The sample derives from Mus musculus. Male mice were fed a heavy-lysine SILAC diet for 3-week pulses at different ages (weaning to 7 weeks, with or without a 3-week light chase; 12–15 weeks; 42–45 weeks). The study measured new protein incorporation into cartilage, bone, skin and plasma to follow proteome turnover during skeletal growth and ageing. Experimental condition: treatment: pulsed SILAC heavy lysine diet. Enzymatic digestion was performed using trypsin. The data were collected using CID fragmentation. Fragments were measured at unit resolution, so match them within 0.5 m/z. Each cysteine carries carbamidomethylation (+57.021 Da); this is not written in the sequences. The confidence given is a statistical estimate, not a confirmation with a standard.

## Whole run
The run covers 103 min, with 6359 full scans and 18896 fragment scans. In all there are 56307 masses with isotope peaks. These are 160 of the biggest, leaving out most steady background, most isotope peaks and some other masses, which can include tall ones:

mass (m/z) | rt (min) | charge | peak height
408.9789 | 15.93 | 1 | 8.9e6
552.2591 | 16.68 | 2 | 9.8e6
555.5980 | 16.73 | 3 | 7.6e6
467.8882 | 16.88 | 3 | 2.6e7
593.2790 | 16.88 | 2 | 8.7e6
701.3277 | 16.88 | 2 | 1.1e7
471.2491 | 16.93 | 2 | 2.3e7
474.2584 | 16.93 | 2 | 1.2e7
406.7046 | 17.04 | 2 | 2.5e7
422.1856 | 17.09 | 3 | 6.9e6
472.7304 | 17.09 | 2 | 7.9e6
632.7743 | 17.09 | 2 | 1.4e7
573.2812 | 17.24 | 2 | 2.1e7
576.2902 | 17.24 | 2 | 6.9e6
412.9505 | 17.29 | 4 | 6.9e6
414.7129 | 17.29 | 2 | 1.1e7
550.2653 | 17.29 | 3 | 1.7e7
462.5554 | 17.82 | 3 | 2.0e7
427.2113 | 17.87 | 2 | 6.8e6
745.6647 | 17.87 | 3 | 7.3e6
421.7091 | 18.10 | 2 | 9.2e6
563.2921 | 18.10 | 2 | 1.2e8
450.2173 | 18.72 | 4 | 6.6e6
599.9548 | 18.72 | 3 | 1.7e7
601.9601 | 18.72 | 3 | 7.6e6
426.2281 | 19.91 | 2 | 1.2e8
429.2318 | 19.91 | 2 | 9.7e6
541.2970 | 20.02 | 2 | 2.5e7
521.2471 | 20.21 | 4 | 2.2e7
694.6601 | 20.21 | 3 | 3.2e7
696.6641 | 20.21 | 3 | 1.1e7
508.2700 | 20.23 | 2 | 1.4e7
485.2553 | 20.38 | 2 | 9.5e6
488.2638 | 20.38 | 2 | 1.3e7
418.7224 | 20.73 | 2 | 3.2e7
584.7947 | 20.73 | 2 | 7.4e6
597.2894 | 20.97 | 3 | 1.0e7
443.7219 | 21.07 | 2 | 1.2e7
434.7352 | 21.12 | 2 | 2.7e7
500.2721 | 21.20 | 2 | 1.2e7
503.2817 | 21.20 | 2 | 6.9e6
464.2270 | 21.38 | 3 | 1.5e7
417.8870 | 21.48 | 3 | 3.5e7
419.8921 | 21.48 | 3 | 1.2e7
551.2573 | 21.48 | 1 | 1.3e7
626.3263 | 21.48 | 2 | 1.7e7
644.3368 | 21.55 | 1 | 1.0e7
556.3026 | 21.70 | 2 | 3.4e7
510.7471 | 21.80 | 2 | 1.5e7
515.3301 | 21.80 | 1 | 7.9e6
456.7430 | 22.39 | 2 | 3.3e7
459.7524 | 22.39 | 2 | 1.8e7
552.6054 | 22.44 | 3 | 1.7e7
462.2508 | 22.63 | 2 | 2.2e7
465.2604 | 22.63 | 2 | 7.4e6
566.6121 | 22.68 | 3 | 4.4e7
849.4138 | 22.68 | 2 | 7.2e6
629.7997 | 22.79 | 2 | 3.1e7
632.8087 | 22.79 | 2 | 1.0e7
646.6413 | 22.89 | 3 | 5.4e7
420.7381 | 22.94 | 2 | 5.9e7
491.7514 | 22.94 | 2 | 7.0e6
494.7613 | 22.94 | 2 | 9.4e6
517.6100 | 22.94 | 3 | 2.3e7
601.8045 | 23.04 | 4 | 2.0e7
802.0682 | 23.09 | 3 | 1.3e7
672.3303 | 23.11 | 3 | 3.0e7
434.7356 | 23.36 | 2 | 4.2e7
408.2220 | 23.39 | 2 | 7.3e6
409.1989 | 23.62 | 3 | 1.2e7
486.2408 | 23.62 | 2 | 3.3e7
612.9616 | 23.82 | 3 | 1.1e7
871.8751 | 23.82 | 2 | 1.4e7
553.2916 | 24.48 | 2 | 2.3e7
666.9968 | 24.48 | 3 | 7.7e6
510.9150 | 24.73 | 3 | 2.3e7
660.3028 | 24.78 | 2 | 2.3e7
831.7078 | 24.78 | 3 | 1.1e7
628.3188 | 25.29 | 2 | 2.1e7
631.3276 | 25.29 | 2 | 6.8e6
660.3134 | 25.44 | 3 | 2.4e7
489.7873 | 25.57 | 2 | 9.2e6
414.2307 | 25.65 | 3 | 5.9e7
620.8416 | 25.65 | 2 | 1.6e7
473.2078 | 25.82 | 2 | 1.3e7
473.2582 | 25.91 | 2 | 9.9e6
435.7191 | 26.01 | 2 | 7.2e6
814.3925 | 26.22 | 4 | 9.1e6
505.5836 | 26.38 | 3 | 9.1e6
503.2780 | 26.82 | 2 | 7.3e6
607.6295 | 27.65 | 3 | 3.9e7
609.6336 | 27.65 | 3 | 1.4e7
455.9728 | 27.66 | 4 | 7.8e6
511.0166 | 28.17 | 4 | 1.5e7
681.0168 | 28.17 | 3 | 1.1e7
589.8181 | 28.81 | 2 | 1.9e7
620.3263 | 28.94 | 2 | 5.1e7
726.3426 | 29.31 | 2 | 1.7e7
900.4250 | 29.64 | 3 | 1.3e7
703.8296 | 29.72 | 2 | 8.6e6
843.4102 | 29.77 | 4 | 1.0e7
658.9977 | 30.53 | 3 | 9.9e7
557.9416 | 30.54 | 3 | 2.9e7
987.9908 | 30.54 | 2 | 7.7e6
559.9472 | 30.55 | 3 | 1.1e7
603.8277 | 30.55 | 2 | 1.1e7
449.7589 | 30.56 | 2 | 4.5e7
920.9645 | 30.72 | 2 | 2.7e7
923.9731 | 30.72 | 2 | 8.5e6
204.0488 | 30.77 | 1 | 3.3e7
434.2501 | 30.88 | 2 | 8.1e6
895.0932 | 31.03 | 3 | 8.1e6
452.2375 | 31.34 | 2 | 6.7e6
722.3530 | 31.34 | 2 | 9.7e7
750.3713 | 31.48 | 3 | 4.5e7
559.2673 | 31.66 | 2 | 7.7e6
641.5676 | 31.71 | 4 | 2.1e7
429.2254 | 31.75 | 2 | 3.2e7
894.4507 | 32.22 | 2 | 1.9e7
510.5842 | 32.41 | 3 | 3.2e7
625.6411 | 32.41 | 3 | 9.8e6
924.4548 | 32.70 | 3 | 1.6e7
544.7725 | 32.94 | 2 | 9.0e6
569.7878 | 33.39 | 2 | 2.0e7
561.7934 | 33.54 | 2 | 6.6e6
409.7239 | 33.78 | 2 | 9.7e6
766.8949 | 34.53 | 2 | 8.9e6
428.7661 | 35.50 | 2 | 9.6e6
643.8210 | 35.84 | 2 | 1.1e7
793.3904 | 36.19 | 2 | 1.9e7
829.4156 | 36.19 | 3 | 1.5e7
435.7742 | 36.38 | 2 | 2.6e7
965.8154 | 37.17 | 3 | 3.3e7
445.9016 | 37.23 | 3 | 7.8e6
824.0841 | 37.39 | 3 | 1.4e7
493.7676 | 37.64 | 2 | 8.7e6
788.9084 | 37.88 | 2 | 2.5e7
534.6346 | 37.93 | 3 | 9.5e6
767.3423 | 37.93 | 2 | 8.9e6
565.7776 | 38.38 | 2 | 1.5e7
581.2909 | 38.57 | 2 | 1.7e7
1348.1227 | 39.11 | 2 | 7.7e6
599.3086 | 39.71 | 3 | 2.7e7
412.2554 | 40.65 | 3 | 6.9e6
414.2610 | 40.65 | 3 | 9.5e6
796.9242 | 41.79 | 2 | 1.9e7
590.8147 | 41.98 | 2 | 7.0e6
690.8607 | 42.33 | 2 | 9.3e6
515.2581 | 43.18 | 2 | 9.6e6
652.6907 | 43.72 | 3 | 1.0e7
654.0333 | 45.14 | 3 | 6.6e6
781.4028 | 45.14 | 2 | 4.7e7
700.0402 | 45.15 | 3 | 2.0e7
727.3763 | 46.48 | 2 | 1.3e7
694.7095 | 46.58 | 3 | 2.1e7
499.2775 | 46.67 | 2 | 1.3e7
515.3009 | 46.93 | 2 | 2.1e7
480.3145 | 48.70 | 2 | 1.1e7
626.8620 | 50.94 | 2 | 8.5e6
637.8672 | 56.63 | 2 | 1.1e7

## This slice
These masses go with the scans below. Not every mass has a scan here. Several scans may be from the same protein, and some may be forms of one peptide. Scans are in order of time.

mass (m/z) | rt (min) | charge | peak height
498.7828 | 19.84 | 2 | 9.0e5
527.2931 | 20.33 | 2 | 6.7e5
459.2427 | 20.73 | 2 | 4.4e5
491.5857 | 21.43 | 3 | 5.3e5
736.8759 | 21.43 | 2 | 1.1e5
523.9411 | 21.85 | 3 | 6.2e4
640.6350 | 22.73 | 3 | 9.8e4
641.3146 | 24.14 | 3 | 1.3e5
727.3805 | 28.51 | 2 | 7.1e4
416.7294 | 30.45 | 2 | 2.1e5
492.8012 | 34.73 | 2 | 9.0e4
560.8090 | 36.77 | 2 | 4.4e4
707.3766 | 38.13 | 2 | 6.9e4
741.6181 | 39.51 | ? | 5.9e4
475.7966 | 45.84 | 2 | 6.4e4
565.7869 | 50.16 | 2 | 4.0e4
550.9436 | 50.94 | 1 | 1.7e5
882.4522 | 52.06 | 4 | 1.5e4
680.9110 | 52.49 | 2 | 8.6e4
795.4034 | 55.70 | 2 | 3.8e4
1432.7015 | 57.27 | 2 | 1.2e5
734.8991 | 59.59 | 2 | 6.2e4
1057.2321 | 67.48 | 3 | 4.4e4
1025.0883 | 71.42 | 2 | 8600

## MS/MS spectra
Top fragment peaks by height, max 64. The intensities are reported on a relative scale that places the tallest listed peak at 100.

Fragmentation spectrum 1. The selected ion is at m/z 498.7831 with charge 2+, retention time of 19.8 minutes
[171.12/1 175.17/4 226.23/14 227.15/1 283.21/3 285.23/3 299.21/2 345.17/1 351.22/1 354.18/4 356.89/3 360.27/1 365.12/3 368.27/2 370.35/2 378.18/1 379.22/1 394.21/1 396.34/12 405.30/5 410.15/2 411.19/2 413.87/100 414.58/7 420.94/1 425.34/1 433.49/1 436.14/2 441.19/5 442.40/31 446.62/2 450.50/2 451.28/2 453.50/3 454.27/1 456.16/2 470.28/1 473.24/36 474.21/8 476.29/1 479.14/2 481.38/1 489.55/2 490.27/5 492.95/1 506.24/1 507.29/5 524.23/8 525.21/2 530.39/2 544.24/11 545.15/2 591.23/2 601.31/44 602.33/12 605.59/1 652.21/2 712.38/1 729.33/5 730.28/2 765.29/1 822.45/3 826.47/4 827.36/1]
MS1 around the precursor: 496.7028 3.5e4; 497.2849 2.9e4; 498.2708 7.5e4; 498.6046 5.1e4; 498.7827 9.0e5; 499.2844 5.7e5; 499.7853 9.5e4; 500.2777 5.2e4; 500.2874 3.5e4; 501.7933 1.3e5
Best match: LGPQGAP[Oxidation]GKR (prob. 0.90)
Identified fragments: 175.17 y1, 285.23 y2-H2O, 368.27 a4, 396.34 b4, 413.87 y8++, 436.14 b5-NH3, 442.40 y9++, 456.16 y4-NH3, 473.24 y4, 474.21 y4 isotope, 507.29 b6-NH3, 524.23 b6, 525.21 b6 isotope, 544.24 y5, 545.15 y5 isotope, 601.31 y6, 602.33 y6 isotope, 729.33 y7, 730.28 y7 isotope, 822.45 b9, 826.47 y8, 827.36 y8 isotope

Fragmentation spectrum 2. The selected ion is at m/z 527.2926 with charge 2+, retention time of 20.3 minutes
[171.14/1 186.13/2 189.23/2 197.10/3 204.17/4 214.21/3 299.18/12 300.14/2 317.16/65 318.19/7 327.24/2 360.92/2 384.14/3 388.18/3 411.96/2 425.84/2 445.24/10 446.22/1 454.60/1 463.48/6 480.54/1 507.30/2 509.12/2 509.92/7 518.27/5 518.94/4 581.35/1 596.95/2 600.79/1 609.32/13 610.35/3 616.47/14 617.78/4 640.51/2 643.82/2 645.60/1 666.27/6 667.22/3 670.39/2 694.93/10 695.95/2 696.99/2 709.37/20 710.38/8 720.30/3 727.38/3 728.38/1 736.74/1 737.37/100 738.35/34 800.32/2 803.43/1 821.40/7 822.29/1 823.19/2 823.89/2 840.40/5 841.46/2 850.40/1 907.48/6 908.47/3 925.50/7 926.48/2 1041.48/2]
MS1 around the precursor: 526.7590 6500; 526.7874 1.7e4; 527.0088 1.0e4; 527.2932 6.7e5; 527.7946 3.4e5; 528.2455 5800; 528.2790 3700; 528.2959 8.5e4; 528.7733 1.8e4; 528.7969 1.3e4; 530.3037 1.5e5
Best match: GRLGPQGAP[Oxidation]GK (prob. 0.90)
Identified fragments: 197.10 b2-NH3, 204.17 y2, 214.21 b2, 299.18 a3 or y3-H2O, 317.16 y3, 384.14 b4, 388.18 y4, 445.24 y5, 446.22 y5 isotope, 518.27 precursor-H2O++, 609.32 b6, 610.35 b6 isotope, 666.27 b7, 667.22 b7 isotope, 670.39 y7, 709.37 a8 or y8-H2O, 720.30 b8-NH3, 727.38 y8, 728.38 y8 isotope, 737.37 b8, 738.35 b8 isotope, 840.40 y9, 841.46 y9 isotope, 850.40 b9, 907.48 b10, 908.47 b10 isotope

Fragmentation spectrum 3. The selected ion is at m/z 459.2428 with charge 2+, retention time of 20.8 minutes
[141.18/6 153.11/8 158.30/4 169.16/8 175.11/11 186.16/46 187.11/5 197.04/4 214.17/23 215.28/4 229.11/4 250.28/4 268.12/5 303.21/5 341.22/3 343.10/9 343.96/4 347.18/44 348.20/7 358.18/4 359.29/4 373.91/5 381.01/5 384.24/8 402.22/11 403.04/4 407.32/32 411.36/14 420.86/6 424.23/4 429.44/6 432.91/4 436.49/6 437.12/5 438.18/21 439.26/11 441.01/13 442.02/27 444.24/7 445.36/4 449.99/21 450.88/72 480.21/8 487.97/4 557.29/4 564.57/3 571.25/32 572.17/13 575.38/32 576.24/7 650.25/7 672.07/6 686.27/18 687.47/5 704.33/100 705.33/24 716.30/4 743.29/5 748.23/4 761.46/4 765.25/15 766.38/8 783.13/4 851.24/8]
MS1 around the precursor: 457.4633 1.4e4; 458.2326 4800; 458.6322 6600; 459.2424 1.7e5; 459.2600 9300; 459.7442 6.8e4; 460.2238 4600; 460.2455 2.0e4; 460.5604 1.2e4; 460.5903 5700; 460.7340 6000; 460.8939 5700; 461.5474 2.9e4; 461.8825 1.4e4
Best match: NVEHGLDK[Label:13C(6)] (prob. 0.99)
Identified fragments: 153.11 y1, 186.16 a2, 197.04 b2-NH3, 214.17 b2, 268.12 y2, 343.10 b3, 402.22 y7++, 438.18 y4, 449.99 precursor-H2O++, 480.21 b4, 557.29 y5-H2O, 575.38 y5, 576.24 y5 isotope, 650.25 b6, 686.27 y6-H2O, 704.33 y6, 705.33 y6 isotope, 748.23 b7-NH3, 765.25 b7, 766.38 b7 isotope

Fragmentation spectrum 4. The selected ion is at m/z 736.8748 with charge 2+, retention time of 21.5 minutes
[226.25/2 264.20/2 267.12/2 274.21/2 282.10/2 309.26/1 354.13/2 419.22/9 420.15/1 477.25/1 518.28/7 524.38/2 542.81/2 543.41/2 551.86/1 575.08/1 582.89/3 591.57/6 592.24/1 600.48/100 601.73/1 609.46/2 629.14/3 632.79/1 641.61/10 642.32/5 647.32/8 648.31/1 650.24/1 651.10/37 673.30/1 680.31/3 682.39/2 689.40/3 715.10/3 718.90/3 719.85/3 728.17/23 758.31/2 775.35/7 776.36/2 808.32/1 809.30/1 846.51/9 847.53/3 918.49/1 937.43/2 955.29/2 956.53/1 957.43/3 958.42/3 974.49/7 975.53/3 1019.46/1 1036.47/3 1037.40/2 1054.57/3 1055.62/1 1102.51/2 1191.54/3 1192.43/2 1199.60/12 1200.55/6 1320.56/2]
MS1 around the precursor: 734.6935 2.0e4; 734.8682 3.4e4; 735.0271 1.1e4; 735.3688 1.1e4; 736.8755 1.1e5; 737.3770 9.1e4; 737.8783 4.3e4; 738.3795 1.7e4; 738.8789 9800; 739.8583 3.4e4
Best match: TATPQQAQEVHEK[Label:13C(6)] (prob. 0.99)
Identified fragments: 264.20 y2-H2O, 274.21 b3, 354.13 b4-NH3, 419.22 y3, 420.15 y3 isotope, 518.28 y4, 600.48 y10++, 647.32 y5, 648.31 y5 isotope, 651.10 y11++, 680.31 b7-H2O, 728.17 precursor-H2O++, 775.35 y6, 776.36 y6 isotope, 846.51 y7, 847.53 y7 isotope, 955.29 b9, 957.43 y8-NH3, 974.49 y8, 975.53 y8 isotope, 1036.47 b10-H2O, 1054.57 b10, 1055.62 b10 isotope, 1191.54 b11, 1192.43 b11 isotope, 1199.60 y10, 1200.55 y10 isotope, 1320.56 b12

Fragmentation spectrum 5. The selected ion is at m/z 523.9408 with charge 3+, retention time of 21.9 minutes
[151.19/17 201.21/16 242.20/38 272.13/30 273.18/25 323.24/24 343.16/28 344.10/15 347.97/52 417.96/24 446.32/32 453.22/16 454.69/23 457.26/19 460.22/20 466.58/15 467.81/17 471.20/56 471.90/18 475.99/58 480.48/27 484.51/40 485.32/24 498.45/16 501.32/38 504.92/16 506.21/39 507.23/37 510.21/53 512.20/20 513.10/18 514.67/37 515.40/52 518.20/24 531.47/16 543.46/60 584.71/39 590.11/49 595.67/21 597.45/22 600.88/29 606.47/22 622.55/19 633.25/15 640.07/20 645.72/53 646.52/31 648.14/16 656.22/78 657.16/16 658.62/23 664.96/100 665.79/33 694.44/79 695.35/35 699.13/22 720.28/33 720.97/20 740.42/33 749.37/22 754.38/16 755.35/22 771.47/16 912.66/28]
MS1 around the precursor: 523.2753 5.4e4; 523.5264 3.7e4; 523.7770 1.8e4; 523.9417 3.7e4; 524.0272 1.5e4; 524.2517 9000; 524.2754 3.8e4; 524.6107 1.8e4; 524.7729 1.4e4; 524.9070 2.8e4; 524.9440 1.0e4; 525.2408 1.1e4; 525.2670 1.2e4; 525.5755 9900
Best match: LQQDVHNGVNQPSK[Label:13C(6)] (prob. 0.95)
Identified fragments: 242.20 b2, 457.26 a4, 518.20 precursor-H2O+++, 543.46 y10++, 600.88 y11++, 664.96 y12++

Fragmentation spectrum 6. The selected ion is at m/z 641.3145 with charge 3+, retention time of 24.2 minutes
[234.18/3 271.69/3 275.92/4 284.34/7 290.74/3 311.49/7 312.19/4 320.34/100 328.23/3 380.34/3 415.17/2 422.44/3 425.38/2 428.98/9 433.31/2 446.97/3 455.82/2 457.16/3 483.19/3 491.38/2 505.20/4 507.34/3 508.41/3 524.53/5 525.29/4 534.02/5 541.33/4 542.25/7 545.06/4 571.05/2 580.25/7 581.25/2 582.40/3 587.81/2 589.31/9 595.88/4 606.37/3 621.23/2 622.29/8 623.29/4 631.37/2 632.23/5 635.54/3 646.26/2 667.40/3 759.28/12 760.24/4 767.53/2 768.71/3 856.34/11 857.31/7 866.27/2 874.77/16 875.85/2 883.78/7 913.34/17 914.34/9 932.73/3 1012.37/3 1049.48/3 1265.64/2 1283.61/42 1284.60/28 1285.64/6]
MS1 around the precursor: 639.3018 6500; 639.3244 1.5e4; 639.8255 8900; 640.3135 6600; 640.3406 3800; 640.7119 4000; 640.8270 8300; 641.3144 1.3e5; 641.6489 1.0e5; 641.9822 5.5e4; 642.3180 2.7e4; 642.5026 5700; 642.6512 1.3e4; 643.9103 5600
Best match: RGPRGDP[Oxidation]GTVGPP[Oxidation]GPMGER (prob. 0.70); none of these (prob. 0.30)
Identified fragments: 320.34 b6++, 428.98 y8++, 455.82 b9++, 534.02 b11++, 582.40 b12++, 589.31 y5, 622.29 b6-NH3, 623.29 b6-NH3 isotope, 646.26 y6, 667.40 b14++, 759.28 y7, 760.24 y7 isotope, 856.34 y8, 857.31 y8 isotope, 874.77 b18++ or y18-H2O++, 913.34 y9, 914.34 y9 isotope, 1012.37 y10, 1283.61 y13, 1284.60 y13 isotope

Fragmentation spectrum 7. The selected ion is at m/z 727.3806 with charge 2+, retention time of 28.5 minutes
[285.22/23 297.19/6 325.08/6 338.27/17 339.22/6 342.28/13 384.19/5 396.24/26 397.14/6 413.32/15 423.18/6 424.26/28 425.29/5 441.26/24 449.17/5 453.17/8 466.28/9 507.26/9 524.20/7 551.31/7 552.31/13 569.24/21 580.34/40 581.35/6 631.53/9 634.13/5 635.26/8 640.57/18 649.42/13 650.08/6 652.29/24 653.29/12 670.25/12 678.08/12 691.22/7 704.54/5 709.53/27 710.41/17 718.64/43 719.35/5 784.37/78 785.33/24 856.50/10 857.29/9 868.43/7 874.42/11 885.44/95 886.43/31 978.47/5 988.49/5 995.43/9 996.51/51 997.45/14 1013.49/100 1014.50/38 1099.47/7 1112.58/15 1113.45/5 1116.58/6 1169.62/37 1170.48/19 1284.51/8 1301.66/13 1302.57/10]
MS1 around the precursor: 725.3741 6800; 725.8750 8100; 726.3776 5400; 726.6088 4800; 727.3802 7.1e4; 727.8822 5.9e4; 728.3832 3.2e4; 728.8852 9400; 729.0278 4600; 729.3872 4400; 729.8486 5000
Best match: VGQGVQTGFNQGQK[Label:13C(6)] (prob. 0.99)
Identified fragments: 285.22 b3, 325.08 b4-NH3, 338.27 y3, 342.28 b4, 413.32 a5, 423.18 b5-H2O, 424.26 b5-NH3, 425.29 b5-NH3 isotope, 441.26 b5, 449.17 y4-NH3, 466.28 y4, 507.26 y9++, 551.31 b6-H2O, 552.31 b6-NH3, 569.24 b6, 580.34 y5, 581.35 y5 isotope, 649.42 y12++, 652.29 b7-H2O, 670.25 b7, 678.08 y13++, 718.64 precursor-H2O++, 784.37 y7, 785.33 y7 isotope, 856.50 b9-H2O, 868.43 y8-NH3, 874.42 b9, 885.44 y8, 886.43 y8 isotope, 988.49 b10, 995.43 y9-H2O, 996.51 y9-NH3, 997.45 y9-NH3 isotope, 1013.49 y9, 1014.50 y9 isotope, 1099.47 b11-NH3, 1112.58 y10, 1113.45 y10 isotope, 1116.58 b11, 1169.62 y11, 1170.48 y11 isotope, 1284.51 b13-NH3, 1301.66 b13, 1302.57 b13 isotope

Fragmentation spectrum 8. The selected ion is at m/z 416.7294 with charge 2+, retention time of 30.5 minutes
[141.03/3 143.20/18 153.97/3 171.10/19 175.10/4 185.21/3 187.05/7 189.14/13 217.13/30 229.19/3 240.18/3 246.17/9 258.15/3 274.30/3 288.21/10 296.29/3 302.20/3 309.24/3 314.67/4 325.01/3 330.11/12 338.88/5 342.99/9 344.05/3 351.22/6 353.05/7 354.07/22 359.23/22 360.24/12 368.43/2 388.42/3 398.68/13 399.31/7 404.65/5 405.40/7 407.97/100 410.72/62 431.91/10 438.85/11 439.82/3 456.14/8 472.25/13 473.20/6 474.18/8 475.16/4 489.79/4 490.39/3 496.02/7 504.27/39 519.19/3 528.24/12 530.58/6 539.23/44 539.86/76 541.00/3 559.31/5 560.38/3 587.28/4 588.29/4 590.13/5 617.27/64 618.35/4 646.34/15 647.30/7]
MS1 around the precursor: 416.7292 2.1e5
Best match: ADSSLLAR (prob. 0.99)
Identified fragments: 175.10 y1, 187.05 b2, 246.17 y2, 359.23 y3, 407.97 precursor-H2O++, 456.14 b5-H2O, 472.25 y4, 474.18 b5, 587.28 b6, 646.34 y6, 647.30 y6 isotope

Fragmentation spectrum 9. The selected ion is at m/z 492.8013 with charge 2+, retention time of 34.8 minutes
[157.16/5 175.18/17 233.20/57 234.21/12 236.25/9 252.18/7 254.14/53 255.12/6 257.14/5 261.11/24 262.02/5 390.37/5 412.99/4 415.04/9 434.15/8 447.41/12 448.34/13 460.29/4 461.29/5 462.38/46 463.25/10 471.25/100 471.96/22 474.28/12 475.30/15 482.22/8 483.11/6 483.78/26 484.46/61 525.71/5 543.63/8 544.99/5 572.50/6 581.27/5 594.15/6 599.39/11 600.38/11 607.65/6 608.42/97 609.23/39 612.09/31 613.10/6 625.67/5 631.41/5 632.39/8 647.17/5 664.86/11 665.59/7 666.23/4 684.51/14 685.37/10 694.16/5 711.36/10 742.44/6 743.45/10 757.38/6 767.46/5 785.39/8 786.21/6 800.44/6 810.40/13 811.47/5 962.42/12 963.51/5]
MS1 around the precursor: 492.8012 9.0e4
Best match: [Carbamyl]-RTPITVVR (prob. 0.55); none of these (prob. 0.45)
Identified fragments: 157.16 y1-H2O, 175.18 y1, 257.14 y2-NH3, 474.28 y4, 483.78 precursor-H2O++, 612.09 b5, 613.10 b5 isotope, 684.51 y6, 711.36 b6, 767.46 y7-H2O, 785.39 y7, 810.40 b7, 811.47 b7 isotope

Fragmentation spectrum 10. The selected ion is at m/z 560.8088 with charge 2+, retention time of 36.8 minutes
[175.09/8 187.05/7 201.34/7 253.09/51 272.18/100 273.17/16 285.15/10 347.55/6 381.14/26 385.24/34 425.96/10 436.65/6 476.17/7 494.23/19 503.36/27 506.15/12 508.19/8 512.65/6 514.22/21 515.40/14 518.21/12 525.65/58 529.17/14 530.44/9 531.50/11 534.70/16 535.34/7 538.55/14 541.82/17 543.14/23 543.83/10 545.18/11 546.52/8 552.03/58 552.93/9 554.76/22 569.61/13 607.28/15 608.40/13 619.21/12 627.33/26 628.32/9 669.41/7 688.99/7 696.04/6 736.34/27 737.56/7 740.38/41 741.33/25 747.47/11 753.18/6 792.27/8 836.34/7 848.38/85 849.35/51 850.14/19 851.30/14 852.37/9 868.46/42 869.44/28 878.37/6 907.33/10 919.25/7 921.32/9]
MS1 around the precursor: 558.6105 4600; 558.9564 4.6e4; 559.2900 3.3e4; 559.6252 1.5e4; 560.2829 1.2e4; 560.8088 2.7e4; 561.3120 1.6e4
Best match: DHQLLEPIR (prob. 0.98)
Identified fragments: 175.09 y1, 253.09 b2, 381.14 b3, 385.24 y3, 476.17 b4-H2O, 494.23 b4, 503.36 y8++, 514.22 y4, 552.03 precursor-H2O++, 607.28 b5, 627.33 y5, 628.32 y5 isotope, 736.34 b6, 740.38 y6, 741.33 y6 isotope, 868.46 y7, 869.44 y7 isotope

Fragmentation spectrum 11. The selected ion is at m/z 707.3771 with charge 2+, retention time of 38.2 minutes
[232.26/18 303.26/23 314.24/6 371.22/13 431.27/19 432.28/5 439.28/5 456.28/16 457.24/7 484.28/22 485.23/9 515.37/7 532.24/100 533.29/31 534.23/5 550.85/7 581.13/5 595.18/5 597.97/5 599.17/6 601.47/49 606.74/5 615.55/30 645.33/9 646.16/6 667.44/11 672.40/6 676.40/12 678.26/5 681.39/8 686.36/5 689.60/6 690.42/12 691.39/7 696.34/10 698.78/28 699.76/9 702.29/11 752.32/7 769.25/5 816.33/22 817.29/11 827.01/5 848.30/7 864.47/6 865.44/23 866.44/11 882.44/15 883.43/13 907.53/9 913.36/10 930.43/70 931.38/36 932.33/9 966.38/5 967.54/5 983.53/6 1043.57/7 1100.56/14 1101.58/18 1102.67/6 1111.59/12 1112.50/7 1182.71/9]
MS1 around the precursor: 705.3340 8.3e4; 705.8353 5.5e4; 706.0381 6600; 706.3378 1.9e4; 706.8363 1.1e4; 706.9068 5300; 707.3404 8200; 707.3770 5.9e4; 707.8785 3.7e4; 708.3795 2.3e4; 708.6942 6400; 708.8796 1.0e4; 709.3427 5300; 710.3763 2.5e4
Best match: ALEGINNGITQAGR (prob. 0.99)
Identified fragments: 232.26 y2, 303.26 y3, 314.24 b3, 371.22 b4, 431.27 y4, 432.28 y4 isotope, 456.28 a5, 484.28 b5, 485.23 b5 isotope, 532.24 y5, 533.29 y5 isotope, 550.85 y11++, 615.55 y12++, 645.33 y6, 702.29 y7, 752.32 b8-NH3, 769.25 b8, 816.33 y8, 817.29 y8 isotope, 864.47 b9-H2O, 865.44 b9-NH3, 866.44 b9-NH3 isotope, 882.44 b9, 913.36 y9-NH3, 930.43 y9, 931.38 y9 isotope, 983.53 b10, 1043.57 y10, 1100.56 y11, 1111.59 b11, 1112.50 b11 isotope, 1182.71 b12

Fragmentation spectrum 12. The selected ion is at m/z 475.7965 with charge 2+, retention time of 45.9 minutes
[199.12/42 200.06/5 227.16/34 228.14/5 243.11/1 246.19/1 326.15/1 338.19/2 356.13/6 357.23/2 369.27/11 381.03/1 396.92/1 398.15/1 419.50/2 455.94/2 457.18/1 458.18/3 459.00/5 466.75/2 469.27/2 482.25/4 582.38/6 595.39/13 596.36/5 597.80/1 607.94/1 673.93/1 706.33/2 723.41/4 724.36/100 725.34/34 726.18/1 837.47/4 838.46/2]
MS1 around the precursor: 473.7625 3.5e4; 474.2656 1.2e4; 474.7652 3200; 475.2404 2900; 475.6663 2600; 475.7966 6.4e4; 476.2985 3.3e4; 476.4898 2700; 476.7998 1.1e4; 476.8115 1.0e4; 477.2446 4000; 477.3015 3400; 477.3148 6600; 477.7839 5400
Best match: LIEILSEK[Label:13C(6)] (prob. 0.99)
Identified fragments: 199.12 a2, 227.16 b2, 338.19 b3-H2O, 356.13 b3, 357.23 b3 isotope, 369.27 y3, 469.27 b4, 482.25 y4, 582.38 b5, 595.39 y5, 596.36 y5 isotope, 706.33 y6-H2O, 724.36 y6, 725.34 y6 isotope, 837.47 y7, 838.46 y7 isotope

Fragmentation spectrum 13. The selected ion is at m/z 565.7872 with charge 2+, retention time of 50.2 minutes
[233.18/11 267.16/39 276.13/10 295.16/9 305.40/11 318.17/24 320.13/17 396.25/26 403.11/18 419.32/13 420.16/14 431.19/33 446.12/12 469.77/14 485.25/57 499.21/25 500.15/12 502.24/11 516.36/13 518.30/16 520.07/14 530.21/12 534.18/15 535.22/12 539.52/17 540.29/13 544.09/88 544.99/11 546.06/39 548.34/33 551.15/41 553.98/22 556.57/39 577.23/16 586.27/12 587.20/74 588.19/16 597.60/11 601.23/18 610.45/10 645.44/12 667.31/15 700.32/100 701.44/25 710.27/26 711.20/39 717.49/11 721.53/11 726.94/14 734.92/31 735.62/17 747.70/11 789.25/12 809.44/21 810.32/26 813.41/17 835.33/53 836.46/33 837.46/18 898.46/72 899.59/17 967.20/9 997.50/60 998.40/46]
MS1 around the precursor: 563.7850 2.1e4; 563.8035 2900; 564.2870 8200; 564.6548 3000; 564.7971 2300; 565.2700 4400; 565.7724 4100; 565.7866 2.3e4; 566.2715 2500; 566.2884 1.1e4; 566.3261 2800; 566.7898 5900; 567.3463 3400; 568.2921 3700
Best match: DSDILGK[Label:13C(6)]YVD (prob. 0.99)
Identified fragments: 233.18 y2, 318.17 b3, 396.25 y3, 403.11 a4, 431.19 b4, 530.21 y4, 544.09 b5, 544.99 b5 isotope, 556.57 precursor-H2O++, 587.20 y5, 588.19 y5 isotope, 601.23 b6, 700.32 y6, 701.44 y6 isotope, 813.41 y7, 898.46 b8, 899.59 b8 isotope, 997.50 b9, 998.40 b9 isotope

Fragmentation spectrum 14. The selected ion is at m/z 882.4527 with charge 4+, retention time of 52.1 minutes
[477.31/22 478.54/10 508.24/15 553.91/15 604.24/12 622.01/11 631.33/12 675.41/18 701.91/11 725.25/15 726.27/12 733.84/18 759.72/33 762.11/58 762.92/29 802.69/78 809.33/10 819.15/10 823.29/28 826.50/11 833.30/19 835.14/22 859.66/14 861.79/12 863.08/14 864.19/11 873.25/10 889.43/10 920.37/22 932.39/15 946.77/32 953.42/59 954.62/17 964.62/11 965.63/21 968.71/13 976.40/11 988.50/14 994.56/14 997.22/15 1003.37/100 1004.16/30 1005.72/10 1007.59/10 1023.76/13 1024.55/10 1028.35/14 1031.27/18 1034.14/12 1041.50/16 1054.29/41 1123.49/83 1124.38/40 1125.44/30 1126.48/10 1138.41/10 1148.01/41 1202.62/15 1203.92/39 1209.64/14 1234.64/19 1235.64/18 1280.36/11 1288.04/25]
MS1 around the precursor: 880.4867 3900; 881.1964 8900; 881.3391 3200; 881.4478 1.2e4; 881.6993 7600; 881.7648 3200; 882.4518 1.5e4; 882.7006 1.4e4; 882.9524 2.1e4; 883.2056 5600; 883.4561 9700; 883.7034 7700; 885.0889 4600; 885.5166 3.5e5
Best match: AQVHVSEEGGEPEAMLQVLGPK[Label:13C(6)]PALPEGTEDTAK[Label:13C(6)] (prob. 0.90)
Identified fragments: 604.24 b6-H2O, 675.41 b13++, 762.11 y15++, 920.37 b9-NH3 or y27-H2O+++, 932.39 y18++, 946.77 b18++, 953.42 y9, 976.40 b10-H2O, 988.50 y19++, 1003.37 b19++, 1054.29 y20++, 1123.49 b11, 1124.38 b11 isotope, 1202.62 y23++ or b12-H2O, 1234.64 y12, 1235.64 y12 isotope, 1288.04 b25++

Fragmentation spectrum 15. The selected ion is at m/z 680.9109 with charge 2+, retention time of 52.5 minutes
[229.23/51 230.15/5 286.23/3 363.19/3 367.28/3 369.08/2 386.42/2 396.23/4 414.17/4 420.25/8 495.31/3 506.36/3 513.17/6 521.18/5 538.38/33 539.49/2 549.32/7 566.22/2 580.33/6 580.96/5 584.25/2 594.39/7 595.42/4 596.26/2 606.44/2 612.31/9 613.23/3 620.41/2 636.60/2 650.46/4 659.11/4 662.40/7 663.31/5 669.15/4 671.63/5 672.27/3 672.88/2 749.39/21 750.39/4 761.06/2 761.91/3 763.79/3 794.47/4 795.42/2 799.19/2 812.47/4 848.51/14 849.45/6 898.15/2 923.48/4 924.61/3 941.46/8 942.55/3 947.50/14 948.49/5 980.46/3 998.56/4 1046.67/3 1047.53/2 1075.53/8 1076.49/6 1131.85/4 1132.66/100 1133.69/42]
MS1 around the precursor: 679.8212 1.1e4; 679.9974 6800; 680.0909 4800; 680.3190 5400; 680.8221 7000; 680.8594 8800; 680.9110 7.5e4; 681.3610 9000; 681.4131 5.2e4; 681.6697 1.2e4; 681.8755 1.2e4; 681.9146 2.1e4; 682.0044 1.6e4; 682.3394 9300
Best match: LGGSVVVSLEGK[Label:13C(6)]PL (prob. 0.99)
Identified fragments: 229.23 y2, 363.19 y3, 396.23 b5-H2O, 414.17 b5, 420.25 y4, 495.31 b6-H2O, 549.32 y5, 594.39 b7-H2O, 612.31 b7, 613.23 b7 isotope, 662.40 y6, 749.39 y7, 750.39 y7 isotope, 794.47 b9-H2O, 795.42 b9-H2O isotope, 812.47 b9, 848.51 y8, 849.45 y8 isotope, 923.48 b10-H2O, 924.61 b10-H2O isotope, 941.46 b10, 942.55 b10 isotope, 947.50 y9, 948.49 y9 isotope, 980.46 b11-H2O, 998.56 b11, 1046.67 y10, 1047.53 y10 isotope, 1132.66 b12, 1133.69 y11

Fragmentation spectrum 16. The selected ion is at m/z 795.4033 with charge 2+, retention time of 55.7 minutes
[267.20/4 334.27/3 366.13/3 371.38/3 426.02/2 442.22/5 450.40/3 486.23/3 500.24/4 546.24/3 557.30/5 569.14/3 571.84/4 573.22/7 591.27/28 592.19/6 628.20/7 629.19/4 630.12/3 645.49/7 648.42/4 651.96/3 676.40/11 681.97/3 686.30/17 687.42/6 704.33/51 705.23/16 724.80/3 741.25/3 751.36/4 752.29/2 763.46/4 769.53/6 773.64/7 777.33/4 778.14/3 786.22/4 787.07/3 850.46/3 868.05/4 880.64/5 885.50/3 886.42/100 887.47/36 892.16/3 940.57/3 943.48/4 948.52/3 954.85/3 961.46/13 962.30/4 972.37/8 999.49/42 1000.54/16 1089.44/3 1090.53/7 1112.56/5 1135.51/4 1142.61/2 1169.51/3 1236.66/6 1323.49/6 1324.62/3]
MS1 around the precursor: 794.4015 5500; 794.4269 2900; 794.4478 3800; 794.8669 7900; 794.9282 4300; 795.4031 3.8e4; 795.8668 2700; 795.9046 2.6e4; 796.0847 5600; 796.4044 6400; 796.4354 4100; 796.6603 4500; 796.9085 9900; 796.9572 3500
Best match: AFDSGIIPM[Oxidation]EFVNK[Label:13C(6)] (prob. 0.55); AFDSGIIP[Oxidation]MEFVNK[Label:13C(6)] (prob. 0.45)
These differ only in where the modification sits.
Identified fragments (top candidate): 267.20 y2, 366.13 y3, 500.24 y8++, 573.22 b6-H2O, 591.27 b6, 592.19 b6 isotope, 676.40 a7, 686.30 b7-H2O or y12++, 704.33 b7, 705.23 b7 isotope, 886.42 y7, 887.47 y7 isotope, 948.52 b9, 999.49 y8, 1000.54 y8 isotope, 1112.56 y9, 1169.51 y10

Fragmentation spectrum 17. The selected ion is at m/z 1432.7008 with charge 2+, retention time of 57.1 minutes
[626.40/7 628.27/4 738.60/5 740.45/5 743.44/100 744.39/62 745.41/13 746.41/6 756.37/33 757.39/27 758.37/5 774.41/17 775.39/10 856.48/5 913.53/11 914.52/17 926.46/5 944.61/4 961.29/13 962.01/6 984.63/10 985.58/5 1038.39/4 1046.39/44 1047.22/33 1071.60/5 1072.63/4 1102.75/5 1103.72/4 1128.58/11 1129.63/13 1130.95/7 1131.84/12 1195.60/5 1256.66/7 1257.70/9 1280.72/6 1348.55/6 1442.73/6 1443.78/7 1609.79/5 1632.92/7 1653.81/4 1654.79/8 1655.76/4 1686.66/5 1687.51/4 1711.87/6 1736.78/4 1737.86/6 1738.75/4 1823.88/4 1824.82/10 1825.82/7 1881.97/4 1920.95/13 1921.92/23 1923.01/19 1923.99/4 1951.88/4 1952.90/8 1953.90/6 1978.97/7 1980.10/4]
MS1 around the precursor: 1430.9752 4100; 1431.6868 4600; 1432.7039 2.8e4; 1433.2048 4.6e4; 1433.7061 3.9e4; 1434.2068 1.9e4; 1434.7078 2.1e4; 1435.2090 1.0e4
Best match: GFTGLQGLP[Oxidation]GPP[Oxidation]GPNGEQGSAGIP[Oxidation]GPFGPR (prob. 0.30); none of these (prob. 0.70)
Identified fragments: 743.44 y7, 744.39 y7 isotope, 756.37 b8-H2O, 774.41 b8, 775.39 b8 isotope, 856.48 y8, 913.53 y9, 926.46 b10-H2O, 944.61 b10, 961.29 y20++, 984.63 y10, 985.58 y10 isotope, 1046.39 y22++, 1071.60 y11, 1072.63 y11 isotope, 1102.75 y23++, 1128.58 y12, 1256.66 y13, 1280.72 a14, 1442.73 y15, 1653.81 y17, 1736.78 b18, 1823.88 y19, 1920.95 y20, 1951.88 b21

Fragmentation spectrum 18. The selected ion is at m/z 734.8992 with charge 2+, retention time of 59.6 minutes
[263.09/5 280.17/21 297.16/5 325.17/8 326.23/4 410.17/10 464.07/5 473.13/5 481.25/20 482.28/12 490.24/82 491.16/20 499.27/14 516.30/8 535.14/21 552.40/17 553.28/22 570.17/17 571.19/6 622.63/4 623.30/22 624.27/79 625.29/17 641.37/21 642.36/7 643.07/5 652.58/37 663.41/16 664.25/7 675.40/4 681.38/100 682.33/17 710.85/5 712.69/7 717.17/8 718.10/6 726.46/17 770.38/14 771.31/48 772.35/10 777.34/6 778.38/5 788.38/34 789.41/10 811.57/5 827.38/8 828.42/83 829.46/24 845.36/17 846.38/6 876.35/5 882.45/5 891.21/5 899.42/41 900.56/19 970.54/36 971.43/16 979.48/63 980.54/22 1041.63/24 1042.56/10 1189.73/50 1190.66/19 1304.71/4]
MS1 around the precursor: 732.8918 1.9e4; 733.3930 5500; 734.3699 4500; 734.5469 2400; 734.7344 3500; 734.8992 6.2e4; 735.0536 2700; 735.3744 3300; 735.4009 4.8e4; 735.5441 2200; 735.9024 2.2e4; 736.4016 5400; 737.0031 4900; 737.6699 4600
Best match: EANLAAAFGK[Label:13C(6)]PINF (prob. 0.99)
Identified fragments: 263.09 y2-NH3, 280.17 y2, 297.16 b3-H2O, 410.17 b4-H2O, 473.13 y4-NH3, 481.25 b5-H2O, 490.24 y4, 491.16 y4 isotope, 499.27 b5, 552.40 b6-H2O, 553.28 b6-NH3, 570.17 b6, 571.19 b6 isotope, 623.30 b7-H2O, 624.27 y5, 625.29 y5 isotope, 641.37 b7, 642.36 b7 isotope, 652.58 b13++, 663.41 y6-H2O, 664.25 y6-H2O isotope, 681.38 y6, 682.33 y6 isotope, 770.38 b8-H2O, 771.31 b8-NH3, 772.35 b8-NH3 isotope, 788.38 b8, 789.41 b8 isotope, 811.57 y7-NH3, 827.38 b9-H2O, 828.42 y7, 829.46 y7 isotope, 845.36 b9, 846.38 b9 isotope, 882.45 y8-NH3, 899.42 y8, 900.56 y8 isotope, 970.54 y9, 971.43 y9 isotope, 979.48 b10, 980.54 b10 isotope, 1041.63 y10, 1042.56 y10 isotope, 1189.73 b12, 1190.66 b12 isotope

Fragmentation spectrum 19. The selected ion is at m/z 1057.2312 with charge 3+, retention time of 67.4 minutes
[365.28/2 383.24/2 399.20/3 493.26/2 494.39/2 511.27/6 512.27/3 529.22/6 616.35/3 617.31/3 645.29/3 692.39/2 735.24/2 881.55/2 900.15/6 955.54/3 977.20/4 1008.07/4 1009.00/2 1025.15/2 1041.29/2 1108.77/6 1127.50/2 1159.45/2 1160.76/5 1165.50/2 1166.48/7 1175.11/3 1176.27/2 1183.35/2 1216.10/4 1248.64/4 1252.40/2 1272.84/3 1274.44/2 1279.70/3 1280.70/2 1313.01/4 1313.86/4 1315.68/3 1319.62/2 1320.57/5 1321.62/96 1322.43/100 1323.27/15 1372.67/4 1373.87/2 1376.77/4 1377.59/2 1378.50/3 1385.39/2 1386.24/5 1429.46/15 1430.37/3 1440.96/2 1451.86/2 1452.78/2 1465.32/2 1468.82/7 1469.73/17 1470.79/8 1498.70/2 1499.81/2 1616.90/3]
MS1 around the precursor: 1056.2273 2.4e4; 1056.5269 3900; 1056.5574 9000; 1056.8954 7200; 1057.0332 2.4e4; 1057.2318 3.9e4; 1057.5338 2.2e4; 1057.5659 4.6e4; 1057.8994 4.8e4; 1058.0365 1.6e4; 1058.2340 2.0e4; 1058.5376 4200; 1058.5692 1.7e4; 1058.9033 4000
Best match: ELASQPDVDGFLVGGASLK[Label:13C(6)]PEFVDIINAK[Label:13C(6)]Q (prob. 0.85); none of these (prob. 0.15)
Identified fragments: 383.24 b4-H2O, 511.27 b5-H2O, 529.22 b5, 692.39 y6, 900.15 y17++, 955.54 b9, 1159.45 b11, 1279.70 y11, 1280.70 y11 isotope, 1321.62 y25++, 1385.39 y26++

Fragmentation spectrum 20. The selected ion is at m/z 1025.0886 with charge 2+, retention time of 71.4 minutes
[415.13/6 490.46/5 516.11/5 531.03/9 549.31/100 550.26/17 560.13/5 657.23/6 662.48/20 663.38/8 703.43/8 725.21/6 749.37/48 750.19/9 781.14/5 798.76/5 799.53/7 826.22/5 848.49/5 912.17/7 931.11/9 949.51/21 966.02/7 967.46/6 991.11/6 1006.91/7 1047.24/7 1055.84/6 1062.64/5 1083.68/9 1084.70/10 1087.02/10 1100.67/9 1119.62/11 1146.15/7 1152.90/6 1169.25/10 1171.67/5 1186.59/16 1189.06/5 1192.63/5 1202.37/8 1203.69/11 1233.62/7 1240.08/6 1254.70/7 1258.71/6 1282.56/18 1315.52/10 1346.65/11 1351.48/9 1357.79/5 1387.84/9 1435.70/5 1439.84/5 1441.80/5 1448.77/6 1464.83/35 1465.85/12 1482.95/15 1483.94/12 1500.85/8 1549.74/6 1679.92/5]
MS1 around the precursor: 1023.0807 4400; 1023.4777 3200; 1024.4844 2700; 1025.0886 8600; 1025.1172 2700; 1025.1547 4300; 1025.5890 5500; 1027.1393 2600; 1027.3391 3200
Best match: ALNAGYILNGLTVSIPGLEK[Label:13C(6)] (prob. 0.99)
Identified fragments: 549.31 y5, 550.26 y5 isotope, 662.48 y6, 663.38 y6 isotope, 703.43 b7, 749.37 y7, 750.19 y7 isotope, 799.53 b8-NH3, 848.49 y8, 949.51 y9, 1062.64 y10, 1083.68 b11-NH3, 1100.67 b11, 1119.62 y11, 1233.62 y12, 1282.56 b13-H2O, 1346.65 y13, 1387.84 b14, 1441.80 y14-H2O, 1482.95 b15-H2O, 1483.94 b15-H2O isotope, 1500.85 b15, 1679.92 y16

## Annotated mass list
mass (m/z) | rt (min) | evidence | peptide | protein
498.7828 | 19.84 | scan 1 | LGPQGAP[Oxidation]GKR | Col5a2
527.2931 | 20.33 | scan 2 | GRLGPQGAP[Oxidation]GK | Col5a2
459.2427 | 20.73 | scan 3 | NVEHGLDK[Label:13C(6)] | Sbsn
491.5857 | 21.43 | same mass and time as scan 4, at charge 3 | TATPQQAQEVHEK[Label:13C(6)] | Tpi1
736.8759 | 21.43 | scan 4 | TATPQQAQEVHEK[Label:13C(6)] | Tpi1
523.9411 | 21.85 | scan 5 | LQQDVHNGVNQPSK[Label:13C(6)] | Sbsn
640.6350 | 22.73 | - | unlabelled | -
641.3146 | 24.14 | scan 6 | RGPRGDP[Oxidation]GTVGPP[Oxidation]GPMGER (uncertain) | Col5a2, if the peptide is right
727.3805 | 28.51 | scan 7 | VGQGVQTGFNQGQK[Label:13C(6)] | Sbsn
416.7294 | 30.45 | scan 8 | ADSSLLAR | Trim29
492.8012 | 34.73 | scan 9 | [Carbamyl]-RTPITVVR (uncertain) | Gsn, if the peptide is right
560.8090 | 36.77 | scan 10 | DHQLLEPIR | Trim29
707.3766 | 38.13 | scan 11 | ALEGINNGITQAGR | Sbsn
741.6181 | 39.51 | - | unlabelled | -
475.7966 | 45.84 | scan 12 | LIEILSEK[Label:13C(6)] | Rrbp1
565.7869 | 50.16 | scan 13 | DSDILGK[Label:13C(6)]YVD | Hspe1
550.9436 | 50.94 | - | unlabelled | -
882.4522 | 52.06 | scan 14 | AQVHVSEEGGEPEAMLQVLGPK[Label:13C(6)]PALPEGTEDTAK[Label:13C(6)] | Gsn
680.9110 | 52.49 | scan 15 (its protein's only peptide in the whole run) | LGGSVVVSLEGK[Label:13C(6)]PL | Cfl2 (rests on one peptide)
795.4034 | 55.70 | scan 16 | AFDSGIIPM[Oxidation]EFVNK[Label:13C(6)] (site uncertain) | Acly
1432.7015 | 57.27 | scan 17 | GFTGLQGLP[Oxidation]GPP[Oxidation]GPNGEQGSAGIP[Oxidation]GPFGPR (only a guess) | Col5a2, if the peptide is right
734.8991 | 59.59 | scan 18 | EANLAAAFGK[Label:13C(6)]PINF | Dld
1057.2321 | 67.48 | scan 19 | ELASQPDVDGFLVGGASLK[Label:13C(6)]PEFVDIINAK[Label:13C(6)]Q | Tpi1
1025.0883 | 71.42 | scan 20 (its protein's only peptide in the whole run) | ALNAGYILNGLTVSIPGLEK[Label:13C(6)] | Copg1 (rests on one peptide)

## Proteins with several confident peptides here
- Scans 1 and 2: 2 peptides of Collagen alpha-2(V) chain (Col5a2, Q3U962). These scans cover residues 343-354 of its 1497 residues. Scans 6 and 17 may belong here too.
- Scans 3, 5, 7 and 11: 4 peptides of Suprabasin (Sbsn, Q8CIT9). These scans cover residues 50-63, 82-89, 565-578 and 634-647 of its 700 residues.
- Scans 4 and 19: 2 peptides of Triosephosphate isomerase (Tpi1, P17751). These scans cover residues 176-188 and 220-249 of its 249 residues.
- Scans 8 and 10: 2 peptides of Tripartite motif-containing protein 29 (Trim29, Q8R2Q0). These scans cover residues 156-163 and 210-218 of its 587 residues.